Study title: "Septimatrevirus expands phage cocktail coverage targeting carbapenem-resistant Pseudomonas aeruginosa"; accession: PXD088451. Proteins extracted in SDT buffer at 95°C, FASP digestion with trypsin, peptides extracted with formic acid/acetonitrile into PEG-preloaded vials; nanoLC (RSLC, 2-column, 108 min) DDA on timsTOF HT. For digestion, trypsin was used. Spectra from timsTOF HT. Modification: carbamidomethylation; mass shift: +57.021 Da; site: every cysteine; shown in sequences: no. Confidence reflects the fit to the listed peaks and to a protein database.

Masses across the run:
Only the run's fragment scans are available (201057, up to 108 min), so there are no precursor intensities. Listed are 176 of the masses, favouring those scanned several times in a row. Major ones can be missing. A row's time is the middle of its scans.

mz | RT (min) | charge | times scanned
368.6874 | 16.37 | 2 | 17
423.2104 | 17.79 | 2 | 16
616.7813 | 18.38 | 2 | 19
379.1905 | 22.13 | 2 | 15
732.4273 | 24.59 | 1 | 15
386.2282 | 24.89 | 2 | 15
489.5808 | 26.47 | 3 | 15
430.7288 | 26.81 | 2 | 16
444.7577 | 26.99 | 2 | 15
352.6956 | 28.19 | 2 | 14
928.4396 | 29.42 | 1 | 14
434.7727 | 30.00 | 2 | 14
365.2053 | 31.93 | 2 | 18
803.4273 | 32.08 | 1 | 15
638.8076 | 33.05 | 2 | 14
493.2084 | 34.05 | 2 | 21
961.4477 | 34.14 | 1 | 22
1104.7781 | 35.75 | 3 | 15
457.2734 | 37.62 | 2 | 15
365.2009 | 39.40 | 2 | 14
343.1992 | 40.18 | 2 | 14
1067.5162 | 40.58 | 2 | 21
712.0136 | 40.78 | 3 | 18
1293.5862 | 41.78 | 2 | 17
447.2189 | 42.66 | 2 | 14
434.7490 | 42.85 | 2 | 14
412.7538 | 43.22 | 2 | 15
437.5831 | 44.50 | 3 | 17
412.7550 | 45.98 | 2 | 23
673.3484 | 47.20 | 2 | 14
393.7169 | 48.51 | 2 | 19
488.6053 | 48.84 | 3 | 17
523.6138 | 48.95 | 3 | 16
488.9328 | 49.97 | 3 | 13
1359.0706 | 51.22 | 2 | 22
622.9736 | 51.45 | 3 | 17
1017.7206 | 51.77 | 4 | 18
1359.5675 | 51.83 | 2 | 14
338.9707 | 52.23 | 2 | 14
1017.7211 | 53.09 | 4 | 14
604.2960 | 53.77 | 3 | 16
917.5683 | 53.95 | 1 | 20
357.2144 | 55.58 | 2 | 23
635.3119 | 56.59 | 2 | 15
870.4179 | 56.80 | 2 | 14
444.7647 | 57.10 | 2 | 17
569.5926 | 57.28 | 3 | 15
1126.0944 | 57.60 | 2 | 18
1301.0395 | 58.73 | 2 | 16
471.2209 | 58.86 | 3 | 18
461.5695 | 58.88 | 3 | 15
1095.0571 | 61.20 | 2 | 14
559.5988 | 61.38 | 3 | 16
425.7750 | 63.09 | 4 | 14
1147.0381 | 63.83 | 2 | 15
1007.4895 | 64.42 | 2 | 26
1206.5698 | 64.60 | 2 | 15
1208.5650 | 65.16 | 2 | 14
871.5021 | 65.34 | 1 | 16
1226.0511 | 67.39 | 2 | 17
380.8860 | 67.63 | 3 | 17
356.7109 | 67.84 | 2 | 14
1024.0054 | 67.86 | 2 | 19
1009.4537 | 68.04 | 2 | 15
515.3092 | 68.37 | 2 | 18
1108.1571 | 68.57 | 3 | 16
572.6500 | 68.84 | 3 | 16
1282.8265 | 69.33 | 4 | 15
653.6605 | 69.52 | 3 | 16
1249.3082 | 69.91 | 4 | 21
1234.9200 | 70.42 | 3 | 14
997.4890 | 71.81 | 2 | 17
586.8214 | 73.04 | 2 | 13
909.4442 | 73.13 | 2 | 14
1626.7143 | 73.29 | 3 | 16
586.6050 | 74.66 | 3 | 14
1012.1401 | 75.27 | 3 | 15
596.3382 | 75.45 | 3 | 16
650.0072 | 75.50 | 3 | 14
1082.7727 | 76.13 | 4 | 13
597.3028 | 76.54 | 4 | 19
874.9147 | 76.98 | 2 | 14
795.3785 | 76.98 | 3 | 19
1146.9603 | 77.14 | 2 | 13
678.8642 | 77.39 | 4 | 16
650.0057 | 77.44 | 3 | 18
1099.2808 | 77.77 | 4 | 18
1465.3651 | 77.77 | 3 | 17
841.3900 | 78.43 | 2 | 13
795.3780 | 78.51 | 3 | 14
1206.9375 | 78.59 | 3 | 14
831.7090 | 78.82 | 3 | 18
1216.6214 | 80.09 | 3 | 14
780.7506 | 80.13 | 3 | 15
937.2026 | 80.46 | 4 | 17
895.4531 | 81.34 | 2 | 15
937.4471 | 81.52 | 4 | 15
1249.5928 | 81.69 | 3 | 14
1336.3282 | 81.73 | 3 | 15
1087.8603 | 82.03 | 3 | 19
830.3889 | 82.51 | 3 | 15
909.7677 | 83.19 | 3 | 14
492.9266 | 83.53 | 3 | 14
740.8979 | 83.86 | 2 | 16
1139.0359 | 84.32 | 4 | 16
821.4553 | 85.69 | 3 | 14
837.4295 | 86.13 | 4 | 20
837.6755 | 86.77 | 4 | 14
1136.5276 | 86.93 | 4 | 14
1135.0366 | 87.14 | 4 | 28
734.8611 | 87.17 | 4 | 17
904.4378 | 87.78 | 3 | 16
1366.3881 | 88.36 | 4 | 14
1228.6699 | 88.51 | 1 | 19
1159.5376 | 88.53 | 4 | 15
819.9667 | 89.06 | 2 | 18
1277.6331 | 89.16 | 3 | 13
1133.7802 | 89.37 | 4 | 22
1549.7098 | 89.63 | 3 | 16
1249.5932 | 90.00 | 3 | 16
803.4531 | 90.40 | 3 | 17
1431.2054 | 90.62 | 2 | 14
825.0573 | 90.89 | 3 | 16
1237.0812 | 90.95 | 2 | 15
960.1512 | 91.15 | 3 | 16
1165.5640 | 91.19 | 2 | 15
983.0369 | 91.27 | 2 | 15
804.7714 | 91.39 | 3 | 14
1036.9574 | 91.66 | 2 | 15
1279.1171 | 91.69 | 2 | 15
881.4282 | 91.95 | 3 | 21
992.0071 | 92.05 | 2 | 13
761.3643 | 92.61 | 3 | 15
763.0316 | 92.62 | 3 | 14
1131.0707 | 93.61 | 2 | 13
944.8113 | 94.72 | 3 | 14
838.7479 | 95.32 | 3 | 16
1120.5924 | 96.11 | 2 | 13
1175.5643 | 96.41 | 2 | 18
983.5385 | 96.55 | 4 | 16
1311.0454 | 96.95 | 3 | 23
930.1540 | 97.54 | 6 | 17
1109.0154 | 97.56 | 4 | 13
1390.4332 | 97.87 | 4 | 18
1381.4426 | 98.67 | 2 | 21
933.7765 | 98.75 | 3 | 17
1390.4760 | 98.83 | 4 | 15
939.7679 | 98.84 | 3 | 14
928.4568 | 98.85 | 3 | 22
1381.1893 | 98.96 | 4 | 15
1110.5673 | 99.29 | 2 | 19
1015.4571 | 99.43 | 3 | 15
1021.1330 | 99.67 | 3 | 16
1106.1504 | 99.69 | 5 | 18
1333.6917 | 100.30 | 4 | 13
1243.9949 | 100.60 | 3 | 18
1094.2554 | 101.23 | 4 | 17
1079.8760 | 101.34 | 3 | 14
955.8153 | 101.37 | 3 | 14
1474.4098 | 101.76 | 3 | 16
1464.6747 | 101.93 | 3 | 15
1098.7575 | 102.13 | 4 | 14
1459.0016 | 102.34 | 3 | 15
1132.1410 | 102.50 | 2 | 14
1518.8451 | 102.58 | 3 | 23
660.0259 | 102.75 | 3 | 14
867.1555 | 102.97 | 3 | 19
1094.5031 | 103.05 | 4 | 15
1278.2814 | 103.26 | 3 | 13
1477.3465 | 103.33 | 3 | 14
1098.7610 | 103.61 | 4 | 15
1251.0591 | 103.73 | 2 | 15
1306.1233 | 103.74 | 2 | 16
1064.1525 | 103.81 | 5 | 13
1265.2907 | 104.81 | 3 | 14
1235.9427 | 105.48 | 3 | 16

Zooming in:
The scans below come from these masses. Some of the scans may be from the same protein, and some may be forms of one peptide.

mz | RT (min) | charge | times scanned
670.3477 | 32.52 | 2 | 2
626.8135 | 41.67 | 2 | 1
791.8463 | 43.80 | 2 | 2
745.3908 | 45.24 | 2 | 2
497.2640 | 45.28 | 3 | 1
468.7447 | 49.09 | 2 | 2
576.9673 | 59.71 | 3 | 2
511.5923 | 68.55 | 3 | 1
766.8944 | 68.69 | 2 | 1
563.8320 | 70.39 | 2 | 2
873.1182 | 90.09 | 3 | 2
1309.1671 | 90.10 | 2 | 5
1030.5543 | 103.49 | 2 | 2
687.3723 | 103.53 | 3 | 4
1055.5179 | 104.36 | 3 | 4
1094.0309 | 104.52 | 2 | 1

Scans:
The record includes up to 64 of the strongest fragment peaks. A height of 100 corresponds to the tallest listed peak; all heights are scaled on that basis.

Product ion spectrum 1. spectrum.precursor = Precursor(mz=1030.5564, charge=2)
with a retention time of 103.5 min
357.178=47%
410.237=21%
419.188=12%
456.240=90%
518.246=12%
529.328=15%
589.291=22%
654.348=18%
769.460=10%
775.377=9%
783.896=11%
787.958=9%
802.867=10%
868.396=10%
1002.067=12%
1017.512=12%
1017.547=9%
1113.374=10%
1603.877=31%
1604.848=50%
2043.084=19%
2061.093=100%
Identified fragments: 357.178 = b3, 419.188 = y3, 456.240 = b4, 589.291 = y5, 654.348 = b6, 1017.512 = y9, 1604.848 = y14
Peptide: LDQVPTYLIDTLVAVEDR
Confidence: high, 90%

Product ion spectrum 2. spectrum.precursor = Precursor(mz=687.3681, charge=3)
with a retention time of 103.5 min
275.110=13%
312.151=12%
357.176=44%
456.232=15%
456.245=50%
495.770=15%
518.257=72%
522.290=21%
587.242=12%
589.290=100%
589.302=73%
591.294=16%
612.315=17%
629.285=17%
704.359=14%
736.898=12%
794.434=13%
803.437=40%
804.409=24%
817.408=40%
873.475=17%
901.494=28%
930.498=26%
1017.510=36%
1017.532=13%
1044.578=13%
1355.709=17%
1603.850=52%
Same neutral mass as scan 1, at another charge and at about the same time. Shared peaks include that scan's b3, b4, y5 and y9.
Identified fragments: 357.176 = b3, 456.245 = b4, 518.257 = y4, 589.290 = y5, 817.408 = b7, 930.498 = b8, 1017.532 = y9, 1355.709 = b12-NH3
Peptide: LDQVPTYLIDTLVAVEDR
Confidence: high, 90%

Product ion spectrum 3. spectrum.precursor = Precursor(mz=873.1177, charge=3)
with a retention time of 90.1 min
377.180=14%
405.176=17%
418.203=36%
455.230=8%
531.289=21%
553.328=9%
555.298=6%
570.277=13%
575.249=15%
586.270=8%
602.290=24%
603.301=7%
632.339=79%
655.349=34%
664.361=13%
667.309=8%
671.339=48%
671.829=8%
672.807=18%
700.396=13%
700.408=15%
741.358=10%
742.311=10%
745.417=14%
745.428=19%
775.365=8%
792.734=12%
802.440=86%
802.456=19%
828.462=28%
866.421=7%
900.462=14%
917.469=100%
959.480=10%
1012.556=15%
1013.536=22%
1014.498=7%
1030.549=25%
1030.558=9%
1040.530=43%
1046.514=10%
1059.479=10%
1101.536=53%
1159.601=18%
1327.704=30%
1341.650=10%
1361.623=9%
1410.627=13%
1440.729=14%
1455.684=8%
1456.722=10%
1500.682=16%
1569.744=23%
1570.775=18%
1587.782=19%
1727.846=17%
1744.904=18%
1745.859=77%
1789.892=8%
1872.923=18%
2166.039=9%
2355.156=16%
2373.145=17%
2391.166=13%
Identified fragments: 377.180 = internal-QTF, 418.203 = y4, 531.289 = y5, 553.328 = b5, 602.290 = internal-PQTFQ, 632.339 = y6, 700.408 = b6, 745.417 = y7, 802.440 = y8, 828.462 = b7, 917.469 = y9, 959.480 = y19++, 1012.556 = y10-H2O, 1013.536 = b10, 1030.549 = y10, 1159.601 = y11, 1327.704 = b13, 1440.729 = b14-H2O, 1569.744 = b15-H2O, 1570.775 = b15-NH3, 1587.782 = b15, 1789.892 = y18, 1872.923 = b18, 2166.039 = y21, 2373.145 = y23-H2O, 2391.166 = y23
Peptide: LLPQTFQGGALNSMEIDGLTLDAGR
Confidence: very high, 99%

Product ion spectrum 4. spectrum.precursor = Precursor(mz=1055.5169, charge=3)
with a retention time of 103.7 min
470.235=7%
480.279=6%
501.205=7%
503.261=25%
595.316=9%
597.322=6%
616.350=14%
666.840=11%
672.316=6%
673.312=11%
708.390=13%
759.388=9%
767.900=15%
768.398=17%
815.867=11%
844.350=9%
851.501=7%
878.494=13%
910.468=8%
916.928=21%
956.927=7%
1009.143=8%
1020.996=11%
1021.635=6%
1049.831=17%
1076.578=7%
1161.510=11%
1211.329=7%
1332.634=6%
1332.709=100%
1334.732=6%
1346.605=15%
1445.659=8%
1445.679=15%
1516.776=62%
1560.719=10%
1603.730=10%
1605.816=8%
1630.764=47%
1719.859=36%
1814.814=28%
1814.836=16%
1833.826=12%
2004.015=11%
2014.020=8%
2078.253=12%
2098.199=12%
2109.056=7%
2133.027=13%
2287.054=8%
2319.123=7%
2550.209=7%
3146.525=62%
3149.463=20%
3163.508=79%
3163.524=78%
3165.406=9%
Identified fragments: 480.279 = y4, 503.261 = b5, 595.316 = y5, 616.350 = b6, 708.390 = y6, 759.388 = y13-NH3++, 767.900 = y13++, 768.398 = y13++ iso1, 878.494 = y8, 1049.831 = precursor-NH3+++, 1161.510 = b10, 1332.709 = y12, 1346.605 = b12, 1445.679 = b13, 1516.776 = y13-H2O, 1605.816 = y14, 1630.764 = b15, 1719.859 = y15, 1814.814 = b16-H2O, 2004.015 = y18, 2133.027 = y19, 2287.054 = b20, 2319.123 = y20
Peptide: FGNAIIDDWEGQVNAW[+15.9949]PLDEGLIDYVAK
Confidence: high, 90%

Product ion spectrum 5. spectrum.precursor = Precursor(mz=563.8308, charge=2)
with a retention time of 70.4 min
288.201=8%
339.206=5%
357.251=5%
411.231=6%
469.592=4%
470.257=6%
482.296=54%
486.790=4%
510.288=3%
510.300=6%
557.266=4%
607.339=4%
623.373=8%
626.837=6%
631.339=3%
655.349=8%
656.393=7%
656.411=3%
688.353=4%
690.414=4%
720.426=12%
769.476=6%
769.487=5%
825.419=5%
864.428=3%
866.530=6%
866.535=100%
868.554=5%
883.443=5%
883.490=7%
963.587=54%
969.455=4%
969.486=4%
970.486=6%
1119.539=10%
Identified fragments: 357.251 = y3, 482.296 = y9++, 623.373 = internal-PLAEVL, 656.393 = y6, 769.487 = y7, 866.535 = y8, 883.490 = b8, 963.587 = y9
Peptide: YPPLAEVLPK
Confidence: very high, 99%

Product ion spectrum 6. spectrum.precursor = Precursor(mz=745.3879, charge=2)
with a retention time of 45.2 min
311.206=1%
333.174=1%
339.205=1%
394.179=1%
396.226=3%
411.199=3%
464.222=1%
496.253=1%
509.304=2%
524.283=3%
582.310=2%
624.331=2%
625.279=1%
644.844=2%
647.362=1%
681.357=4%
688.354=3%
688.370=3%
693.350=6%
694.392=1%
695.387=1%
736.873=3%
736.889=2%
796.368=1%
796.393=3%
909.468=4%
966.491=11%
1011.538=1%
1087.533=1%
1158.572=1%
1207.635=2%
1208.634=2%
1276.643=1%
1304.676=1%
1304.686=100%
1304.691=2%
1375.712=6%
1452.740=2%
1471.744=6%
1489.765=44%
Identified fragments: 333.174 = y3, 339.205 = internal-PGAL, 396.226 = internal-PGALG, 411.199 = b5, 524.283 = b6, 624.331 = y5, 681.357 = y6, 688.370 = y14++, 694.392 = b8, 736.873 = precursor-NH3++, 796.393 = y7, 909.468 = y8, 966.491 = y9, 1207.635 = y12, 1304.686 = y13, 1375.712 = y14, 1489.765 = precursor
Peptide: NAPGALGLN[+0.9840]GKYDAK
Confidence: very high, 99%

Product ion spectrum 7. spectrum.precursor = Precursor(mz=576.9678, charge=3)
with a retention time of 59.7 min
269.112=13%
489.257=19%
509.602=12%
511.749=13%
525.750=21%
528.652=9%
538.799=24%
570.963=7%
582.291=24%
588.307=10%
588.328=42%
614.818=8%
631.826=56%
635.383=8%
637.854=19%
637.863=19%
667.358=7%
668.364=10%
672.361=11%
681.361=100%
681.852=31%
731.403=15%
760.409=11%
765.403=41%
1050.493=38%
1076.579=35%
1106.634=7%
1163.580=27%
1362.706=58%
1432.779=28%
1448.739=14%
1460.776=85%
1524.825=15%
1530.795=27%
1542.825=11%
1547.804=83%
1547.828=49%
Identified fragments: 269.112 = y2, 525.750 = b10++, 570.963 = precursor-H2O+++, 582.291 = b11++, 631.826 = b12++, 672.361 = b13-H2O++, 681.361 = b13++, 765.403 = b15-H2O++, 1050.493 = b10, 1163.580 = b11, 1432.779 = a14, 1460.776 = b14, 1524.825 = y14-H2O, 1530.795 = b15-NH3, 1542.825 = y14, 1547.804 = b15
Peptide: ADPALDKDSHIVVVSY
Confidence: high, 90%

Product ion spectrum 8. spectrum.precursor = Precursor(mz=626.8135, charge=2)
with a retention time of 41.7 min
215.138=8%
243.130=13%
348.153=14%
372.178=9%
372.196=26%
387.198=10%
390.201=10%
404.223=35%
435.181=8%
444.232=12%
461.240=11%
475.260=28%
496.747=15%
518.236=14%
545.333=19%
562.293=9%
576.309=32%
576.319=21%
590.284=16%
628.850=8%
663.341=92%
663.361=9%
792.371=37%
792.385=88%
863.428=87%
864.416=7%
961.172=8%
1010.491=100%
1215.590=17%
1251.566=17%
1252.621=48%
Identified fragments: 215.138 = a2, 243.130 = b2, 348.153 = internal-FAE, 372.196 = b3-H2O, 387.198 = y3-NH3, 390.201 = b3, 404.223 = y3, 461.240 = b4, 475.260 = y4, 496.747 = y9-H2O++, 562.293 = y10++, 576.309 = y5, 590.284 = b5, 663.341 = y6, 792.385 = y7, 863.428 = y8, 1010.491 = y9, 1252.621 = precursor
Peptide: EIFAESTAQTR
Confidence: very high, 99%

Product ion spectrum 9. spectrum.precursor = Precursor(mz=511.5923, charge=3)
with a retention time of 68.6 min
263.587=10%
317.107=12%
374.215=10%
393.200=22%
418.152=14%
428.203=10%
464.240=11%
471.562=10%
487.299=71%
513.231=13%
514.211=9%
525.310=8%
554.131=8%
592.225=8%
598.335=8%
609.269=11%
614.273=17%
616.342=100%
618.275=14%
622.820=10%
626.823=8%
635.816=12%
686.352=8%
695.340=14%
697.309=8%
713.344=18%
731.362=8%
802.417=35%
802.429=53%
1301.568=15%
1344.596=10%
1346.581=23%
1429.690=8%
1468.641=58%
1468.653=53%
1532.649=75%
Identified fragments: 317.107 = internal-SND, 374.215 = y3, 393.200 = y6-NH3++, 487.299 = y4, 598.335 = y5-H2O, 616.342 = y5, 618.275 = b6, 713.344 = b7-H2O, 731.362 = b7, 802.417 = y6
Peptide: TVSNDTLWEIAQR
Confidence: high, 90%

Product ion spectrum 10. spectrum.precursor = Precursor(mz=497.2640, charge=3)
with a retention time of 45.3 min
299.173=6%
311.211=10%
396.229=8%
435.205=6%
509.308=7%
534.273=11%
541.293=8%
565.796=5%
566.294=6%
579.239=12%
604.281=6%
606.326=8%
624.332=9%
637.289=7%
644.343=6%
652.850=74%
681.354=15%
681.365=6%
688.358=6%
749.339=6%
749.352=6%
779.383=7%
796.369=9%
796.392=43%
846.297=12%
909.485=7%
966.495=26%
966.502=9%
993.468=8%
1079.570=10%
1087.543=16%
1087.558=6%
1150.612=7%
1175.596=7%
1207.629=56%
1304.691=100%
The same neutral mass as scan 6, at another charge and at about the same time. The peaks in common include scan 6's y5, y6, y7, y8, y9, y12, y13 and y14++.
Identified fragments: 299.173 = internal-GALG, 509.308 = internal-PGALGL, 606.326 = y5-H2O, 624.332 = y5, 644.343 = y13-NH3++, 652.850 = y13++, 681.354 = y6, 688.358 = y14++, 796.392 = y7, 909.485 = y8, 966.495 = y9, 1079.570 = y10, 1150.612 = y11, 1207.629 = y12, 1304.691 = y13
Peptide: NAPGALGLN[+0.9840]GKYDAK
Confidence: very high, 99%

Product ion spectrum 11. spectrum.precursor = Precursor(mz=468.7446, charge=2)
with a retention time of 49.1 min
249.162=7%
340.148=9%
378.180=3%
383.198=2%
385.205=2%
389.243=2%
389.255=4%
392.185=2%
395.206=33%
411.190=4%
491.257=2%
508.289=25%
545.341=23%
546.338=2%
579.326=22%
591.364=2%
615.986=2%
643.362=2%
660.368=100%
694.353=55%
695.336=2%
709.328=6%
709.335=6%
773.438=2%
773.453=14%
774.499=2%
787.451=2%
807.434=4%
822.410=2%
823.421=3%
Identified fragments: 340.148 = b3-H2O, 378.180 = y3-NH3, 395.206 = y3, 411.190 = b4-H2O, 491.257 = y4-NH3, 508.289 = y4, 579.326 = y5, 694.353 = y6, 807.434 = y7
Peptide: ELDALGYR
Confidence: very high, 98%
Probably mixed in: YIDGVLTR, charge 2, m/z 468.76; its peaks: 389.255 = y3, 392.185 = b3, 545.341 = y5, 660.368 = y6, 773.453 = y7

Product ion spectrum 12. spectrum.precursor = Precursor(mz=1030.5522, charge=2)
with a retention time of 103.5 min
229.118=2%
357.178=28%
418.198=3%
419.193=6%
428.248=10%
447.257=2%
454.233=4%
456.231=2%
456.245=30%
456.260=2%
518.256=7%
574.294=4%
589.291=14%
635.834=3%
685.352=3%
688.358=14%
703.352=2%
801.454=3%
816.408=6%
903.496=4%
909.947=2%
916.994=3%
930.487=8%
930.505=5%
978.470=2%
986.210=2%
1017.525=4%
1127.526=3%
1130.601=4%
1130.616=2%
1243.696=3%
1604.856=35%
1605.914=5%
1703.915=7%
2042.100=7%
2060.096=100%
The same neutral mass as scan 2, in a different charge state and at about the same time. The peaks in common include that scan's b3, b4, b8, y4, y5 and y9.
Identified fragments: 229.118 = b2, 357.178 = b3, 419.193 = y3, 428.248 = a4, 456.245 = b4, 518.256 = y4, 589.291 = y5, 688.358 = y6, 801.454 = y7, 930.487 = b8, 1017.525 = y9, 1130.601 = y10, 1243.696 = y11, 1604.856 = y14, 1703.915 = y15, 2060.096 = precursor
Peptide: LDQVPTYLIDTLVAVEDR
Confidence: very high, 99%

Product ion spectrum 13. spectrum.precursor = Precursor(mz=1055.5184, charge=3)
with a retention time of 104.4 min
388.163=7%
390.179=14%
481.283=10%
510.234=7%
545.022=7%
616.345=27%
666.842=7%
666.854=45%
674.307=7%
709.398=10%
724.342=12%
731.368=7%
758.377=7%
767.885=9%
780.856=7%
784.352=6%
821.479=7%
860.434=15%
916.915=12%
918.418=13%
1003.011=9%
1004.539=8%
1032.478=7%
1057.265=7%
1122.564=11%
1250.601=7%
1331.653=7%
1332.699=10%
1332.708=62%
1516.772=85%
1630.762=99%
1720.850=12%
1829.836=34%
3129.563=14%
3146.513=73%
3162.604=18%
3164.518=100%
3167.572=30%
Identified fragments: 388.163 = internal-NAW[+15.9949], 390.179 = b4, 616.345 = b6, 666.854 = y12++, 731.368 = b7, 767.885 = y13++, 821.479 = y7, 860.434 = y15++, 1032.478 = b9, 1122.564 = y10, 1331.653 = y23++, 1332.708 = y12, 1516.772 = y13-H2O, 1630.762 = b15, 3164.518 = precursor
Peptide: FGNAIIDDWEGQVNAW[+15.9949]PLDEGLIDYVAK
Confidence: low, 40%

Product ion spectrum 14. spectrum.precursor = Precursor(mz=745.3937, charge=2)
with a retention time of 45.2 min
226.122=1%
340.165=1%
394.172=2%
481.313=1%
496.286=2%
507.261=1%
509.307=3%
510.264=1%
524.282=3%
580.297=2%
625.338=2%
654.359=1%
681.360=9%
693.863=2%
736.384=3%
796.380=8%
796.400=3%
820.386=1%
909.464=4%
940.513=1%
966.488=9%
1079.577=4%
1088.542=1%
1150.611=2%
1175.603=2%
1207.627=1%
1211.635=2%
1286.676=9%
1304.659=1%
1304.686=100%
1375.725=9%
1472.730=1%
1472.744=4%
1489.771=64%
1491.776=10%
Same neutral mass as scan 10, in a different charge state and at about the same time. Recurring here: scan 10's y6, y7, y8, y9, y10, y11, y12 and y13.
Identified fragments: 340.165 = b4, 394.172 = b5-NH3, 496.286 = a6, 507.261 = b6-NH3, 509.307 = internal-PGALGL, 524.282 = b6, 681.360 = y6, 736.384 = precursor-H2O++, 796.380 = y7, 909.464 = y8, 966.488 = y9, 1079.577 = y10, 1150.611 = y11, 1207.627 = y12, 1286.676 = y13-H2O, 1304.686 = y13, 1375.725 = y14, 1489.771 = precursor
Peptide: NAPGALGLN[+0.9840]GKYDAK
Confidence: very high, 98%

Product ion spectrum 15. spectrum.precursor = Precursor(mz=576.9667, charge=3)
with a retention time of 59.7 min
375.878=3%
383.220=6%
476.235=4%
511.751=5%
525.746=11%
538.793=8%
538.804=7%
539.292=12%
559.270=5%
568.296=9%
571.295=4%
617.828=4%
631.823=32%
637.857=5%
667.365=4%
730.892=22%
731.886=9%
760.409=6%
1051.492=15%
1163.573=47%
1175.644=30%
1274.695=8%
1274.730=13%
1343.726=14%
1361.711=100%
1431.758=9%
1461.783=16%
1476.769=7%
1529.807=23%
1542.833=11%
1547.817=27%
Same precursor as scan 7 and at about the same time. The peaks in common include scan 7's b10++, b11, b12++, b15 and y14.
Identified fragments: 525.746 = b10++, 571.295 = precursor-NH3+++, 631.823 = b12++, 730.892 = b14++, 1163.573 = b11, 1361.711 = b13, 1529.807 = b15-H2O, 1542.833 = y14, 1547.817 = b15
Peptide: ADPALDKDSHIVVVSY
Confidence: high, 90%

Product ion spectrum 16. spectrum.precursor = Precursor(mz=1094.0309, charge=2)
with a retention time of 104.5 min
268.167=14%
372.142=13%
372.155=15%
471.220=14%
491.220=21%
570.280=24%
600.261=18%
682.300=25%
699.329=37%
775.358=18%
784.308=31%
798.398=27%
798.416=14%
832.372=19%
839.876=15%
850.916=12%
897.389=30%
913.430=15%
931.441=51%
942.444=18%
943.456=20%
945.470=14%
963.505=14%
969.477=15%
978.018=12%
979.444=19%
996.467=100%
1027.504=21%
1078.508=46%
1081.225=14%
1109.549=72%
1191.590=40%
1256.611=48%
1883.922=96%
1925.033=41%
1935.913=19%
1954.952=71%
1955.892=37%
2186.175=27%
Identified fragments: 682.300 = b6, 979.444 = y8-NH3, 996.467 = y8, 1078.508 = b10, 1109.549 = y9, 1191.590 = b11
Peptide: AWHTDADPALIDYEEALTR
Confidence: low, 40%

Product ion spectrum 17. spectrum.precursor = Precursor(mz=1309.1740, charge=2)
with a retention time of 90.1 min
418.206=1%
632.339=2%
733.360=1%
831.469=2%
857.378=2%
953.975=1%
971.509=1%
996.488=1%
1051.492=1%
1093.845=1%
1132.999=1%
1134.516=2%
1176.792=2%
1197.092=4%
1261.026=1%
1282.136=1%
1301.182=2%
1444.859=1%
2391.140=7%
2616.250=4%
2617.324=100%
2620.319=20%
Same neutral mass as scan 3, at another charge and at about the same time. Recurring here: that scan's y4, y6 and y23.
Identified fragments: 418.206 = y4, 632.339 = y6, 2391.140 = y23, 2617.324 = precursor
Peptide: LLPQTFQGGALNSMEIDGLTLDAGR
Confidence: low, 60%

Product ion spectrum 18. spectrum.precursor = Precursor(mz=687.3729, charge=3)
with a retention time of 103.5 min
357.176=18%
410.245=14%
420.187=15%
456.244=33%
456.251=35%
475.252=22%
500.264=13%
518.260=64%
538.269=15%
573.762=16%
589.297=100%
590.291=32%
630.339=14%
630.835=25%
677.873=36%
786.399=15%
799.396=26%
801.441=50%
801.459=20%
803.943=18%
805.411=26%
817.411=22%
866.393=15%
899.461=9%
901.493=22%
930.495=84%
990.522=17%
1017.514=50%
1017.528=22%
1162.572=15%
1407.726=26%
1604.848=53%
Same neutral mass as scan 1, in a different charge state and at about the same time. The peaks in common include that scan's b3, b4, y5, y9 and y14.
Identified fragments: 357.176 = b3, 456.244 = b4, 500.264 = y9-H2O++, 518.260 = y4, 589.297 = y5, 799.396 = b7-H2O, 801.441 = y7, 817.411 = b7, 930.495 = b8, 1017.528 = y9, 1604.848 = y14
Peptide: LDQVPTYLIDTLVAVEDR
Confidence: high, 90%

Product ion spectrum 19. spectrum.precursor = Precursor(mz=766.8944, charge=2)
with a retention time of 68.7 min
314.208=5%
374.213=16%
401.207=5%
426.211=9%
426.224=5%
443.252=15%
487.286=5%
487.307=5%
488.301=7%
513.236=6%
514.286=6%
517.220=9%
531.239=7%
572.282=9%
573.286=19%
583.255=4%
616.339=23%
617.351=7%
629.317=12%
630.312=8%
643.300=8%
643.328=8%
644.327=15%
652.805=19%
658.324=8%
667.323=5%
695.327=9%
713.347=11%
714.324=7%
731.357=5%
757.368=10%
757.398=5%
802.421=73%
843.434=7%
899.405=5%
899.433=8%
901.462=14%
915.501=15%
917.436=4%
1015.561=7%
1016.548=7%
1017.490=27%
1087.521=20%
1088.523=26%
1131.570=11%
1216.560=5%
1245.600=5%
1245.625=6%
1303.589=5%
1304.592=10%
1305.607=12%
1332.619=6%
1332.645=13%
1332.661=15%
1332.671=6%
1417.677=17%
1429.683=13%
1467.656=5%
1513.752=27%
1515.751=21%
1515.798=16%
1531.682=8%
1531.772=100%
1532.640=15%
The same neutral mass as scan 9, in a different charge state and at about the same time. Recurring here: scan 9's b7, y3, y4, y5 and y6.
Identified fragments: 374.213 = y3, 487.307 = y4, 517.220 = b5, 616.339 = y5, 658.324 = y11-NH3++, 713.347 = b7-H2O, 714.324 = b7-NH3, 731.357 = b7, 802.421 = y6, 899.433 = b8-H2O, 915.501 = y7, 917.436 = b8, 1016.548 = y8, 1131.570 = y9, 1245.625 = y10, 1332.661 = y11
Peptide: TVSNDTLWEIAQR
Confidence: very high, 99%

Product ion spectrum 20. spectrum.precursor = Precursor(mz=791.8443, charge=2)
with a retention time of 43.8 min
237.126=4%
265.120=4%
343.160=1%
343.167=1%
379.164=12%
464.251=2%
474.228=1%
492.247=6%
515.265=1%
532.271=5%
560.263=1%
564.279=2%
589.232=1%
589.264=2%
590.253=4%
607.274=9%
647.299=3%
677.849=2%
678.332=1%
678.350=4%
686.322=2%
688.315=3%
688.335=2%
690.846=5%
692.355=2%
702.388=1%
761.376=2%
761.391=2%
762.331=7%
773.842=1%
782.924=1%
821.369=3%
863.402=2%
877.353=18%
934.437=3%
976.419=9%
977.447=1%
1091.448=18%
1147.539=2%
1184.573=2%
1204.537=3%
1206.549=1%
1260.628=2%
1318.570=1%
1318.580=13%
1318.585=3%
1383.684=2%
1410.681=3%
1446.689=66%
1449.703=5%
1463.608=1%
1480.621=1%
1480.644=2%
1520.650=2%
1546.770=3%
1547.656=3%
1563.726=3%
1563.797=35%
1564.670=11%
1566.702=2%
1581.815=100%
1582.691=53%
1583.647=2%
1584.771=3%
Identified fragments: 237.126 = a2, 265.120 = b2, 343.160 = internal-NLD, 379.164 = b3, 464.251 = a4, 474.228 = b4-H2O, 492.247 = b4, 532.271 = y4, 589.264 = b5-H2O, 590.253 = b5-NH3, 607.274 = b5, 647.299 = y5, 688.335 = b6-H2O, 762.331 = y6, 821.369 = b7, 877.353 = y7, 976.419 = y8, 1091.448 = y9, 1204.537 = y10, 1318.580 = y11, 1463.608 = y12-H2O, 1582.691 = precursor
Peptide: TYNLDVDDDEQQK
Confidence: very high, 99%

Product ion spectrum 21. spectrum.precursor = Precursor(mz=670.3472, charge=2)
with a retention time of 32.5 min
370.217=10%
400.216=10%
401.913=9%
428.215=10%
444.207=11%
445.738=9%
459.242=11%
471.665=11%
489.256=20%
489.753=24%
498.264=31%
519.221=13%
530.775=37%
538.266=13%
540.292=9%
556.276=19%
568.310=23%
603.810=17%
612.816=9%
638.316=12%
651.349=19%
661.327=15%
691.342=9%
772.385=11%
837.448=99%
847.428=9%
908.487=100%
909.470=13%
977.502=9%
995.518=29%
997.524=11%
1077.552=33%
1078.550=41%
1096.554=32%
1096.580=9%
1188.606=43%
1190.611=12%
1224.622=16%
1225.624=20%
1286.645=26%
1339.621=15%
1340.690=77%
Identified fragments: 400.216 = b4, 428.215 = internal-PAAST, 445.738 = b10-H2O++, 489.256 = b11-H2O++, 489.753 = b11-NH3++, 498.264 = b11++, 556.276 = y6-H2O, 568.310 = b6, 603.810 = b13-H2O++, 612.816 = b13++, 651.349 = b7-H2O, 772.385 = y8, 837.448 = b9, 908.487 = b10, 977.502 = b11-H2O, 995.518 = b11, 1078.550 = b12-H2O, 1224.622 = b13, 1225.624 = b13 iso1
Peptide: KAEAPATPAASTQP
Confidence: very high, 99%

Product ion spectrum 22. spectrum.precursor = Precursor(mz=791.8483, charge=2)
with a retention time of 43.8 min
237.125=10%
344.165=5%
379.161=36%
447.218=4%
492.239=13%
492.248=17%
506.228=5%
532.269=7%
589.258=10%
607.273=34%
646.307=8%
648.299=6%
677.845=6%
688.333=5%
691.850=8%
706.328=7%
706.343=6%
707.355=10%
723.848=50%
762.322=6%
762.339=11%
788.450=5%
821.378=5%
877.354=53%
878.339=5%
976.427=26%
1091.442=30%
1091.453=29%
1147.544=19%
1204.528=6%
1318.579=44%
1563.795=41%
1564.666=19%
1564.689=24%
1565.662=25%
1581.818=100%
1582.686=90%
Same precursor as scan 20 and at about the same time. The peaks in common include scan 20's b7, y4, y6, y7, y8, y9, y10 and y11.
Identified fragments: 237.125 = a2, 379.161 = b3, 492.248 = b4, 506.228 = internal-YNLD, 532.269 = y4, 589.258 = b5-H2O, 607.273 = b5, 688.333 = b6-H2O, 706.343 = b6, 762.322 = y6, 821.378 = b7, 877.354 = y7, 976.427 = y8, 1091.453 = y9, 1204.528 = y10, 1318.579 = y11, 1582.686 = precursor
Peptide: TYNLDVDDDEQQK
Confidence: very high, 99%

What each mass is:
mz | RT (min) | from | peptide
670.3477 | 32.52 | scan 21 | KAEAPATPAASTQP
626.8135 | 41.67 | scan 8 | EIFAESTAQTR
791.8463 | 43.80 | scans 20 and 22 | TYNLDVDDDEQQK
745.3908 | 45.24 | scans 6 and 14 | NAPGALGLN[+0.9840]GKYDAK
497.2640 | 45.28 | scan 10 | NAPGALGLN[+0.9840]GKYDAK
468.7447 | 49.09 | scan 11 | ELDALGYR
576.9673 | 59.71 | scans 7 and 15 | ADPALDKDSHIVVVSY
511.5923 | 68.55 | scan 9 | TVSNDTLWEIAQR
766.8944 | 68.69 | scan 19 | TVSNDTLWEIAQR
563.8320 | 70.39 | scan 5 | YPPLAEVLPK
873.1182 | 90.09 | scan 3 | LLPQTFQGGALNSMEIDGLTLDAGR
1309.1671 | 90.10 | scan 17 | LLPQTFQGGALNSMEIDGLTLDAGR (uncertain)
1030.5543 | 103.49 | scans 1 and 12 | LDQVPTYLIDTLVAVEDR
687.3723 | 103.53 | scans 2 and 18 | LDQVPTYLIDTLVAVEDR
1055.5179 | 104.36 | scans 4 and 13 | FGNAIIDDWEGQVNAW[+15.9949]PLDEGLIDYVAK
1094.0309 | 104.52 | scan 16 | AWHTDADPALIDYEEALTR (only a guess)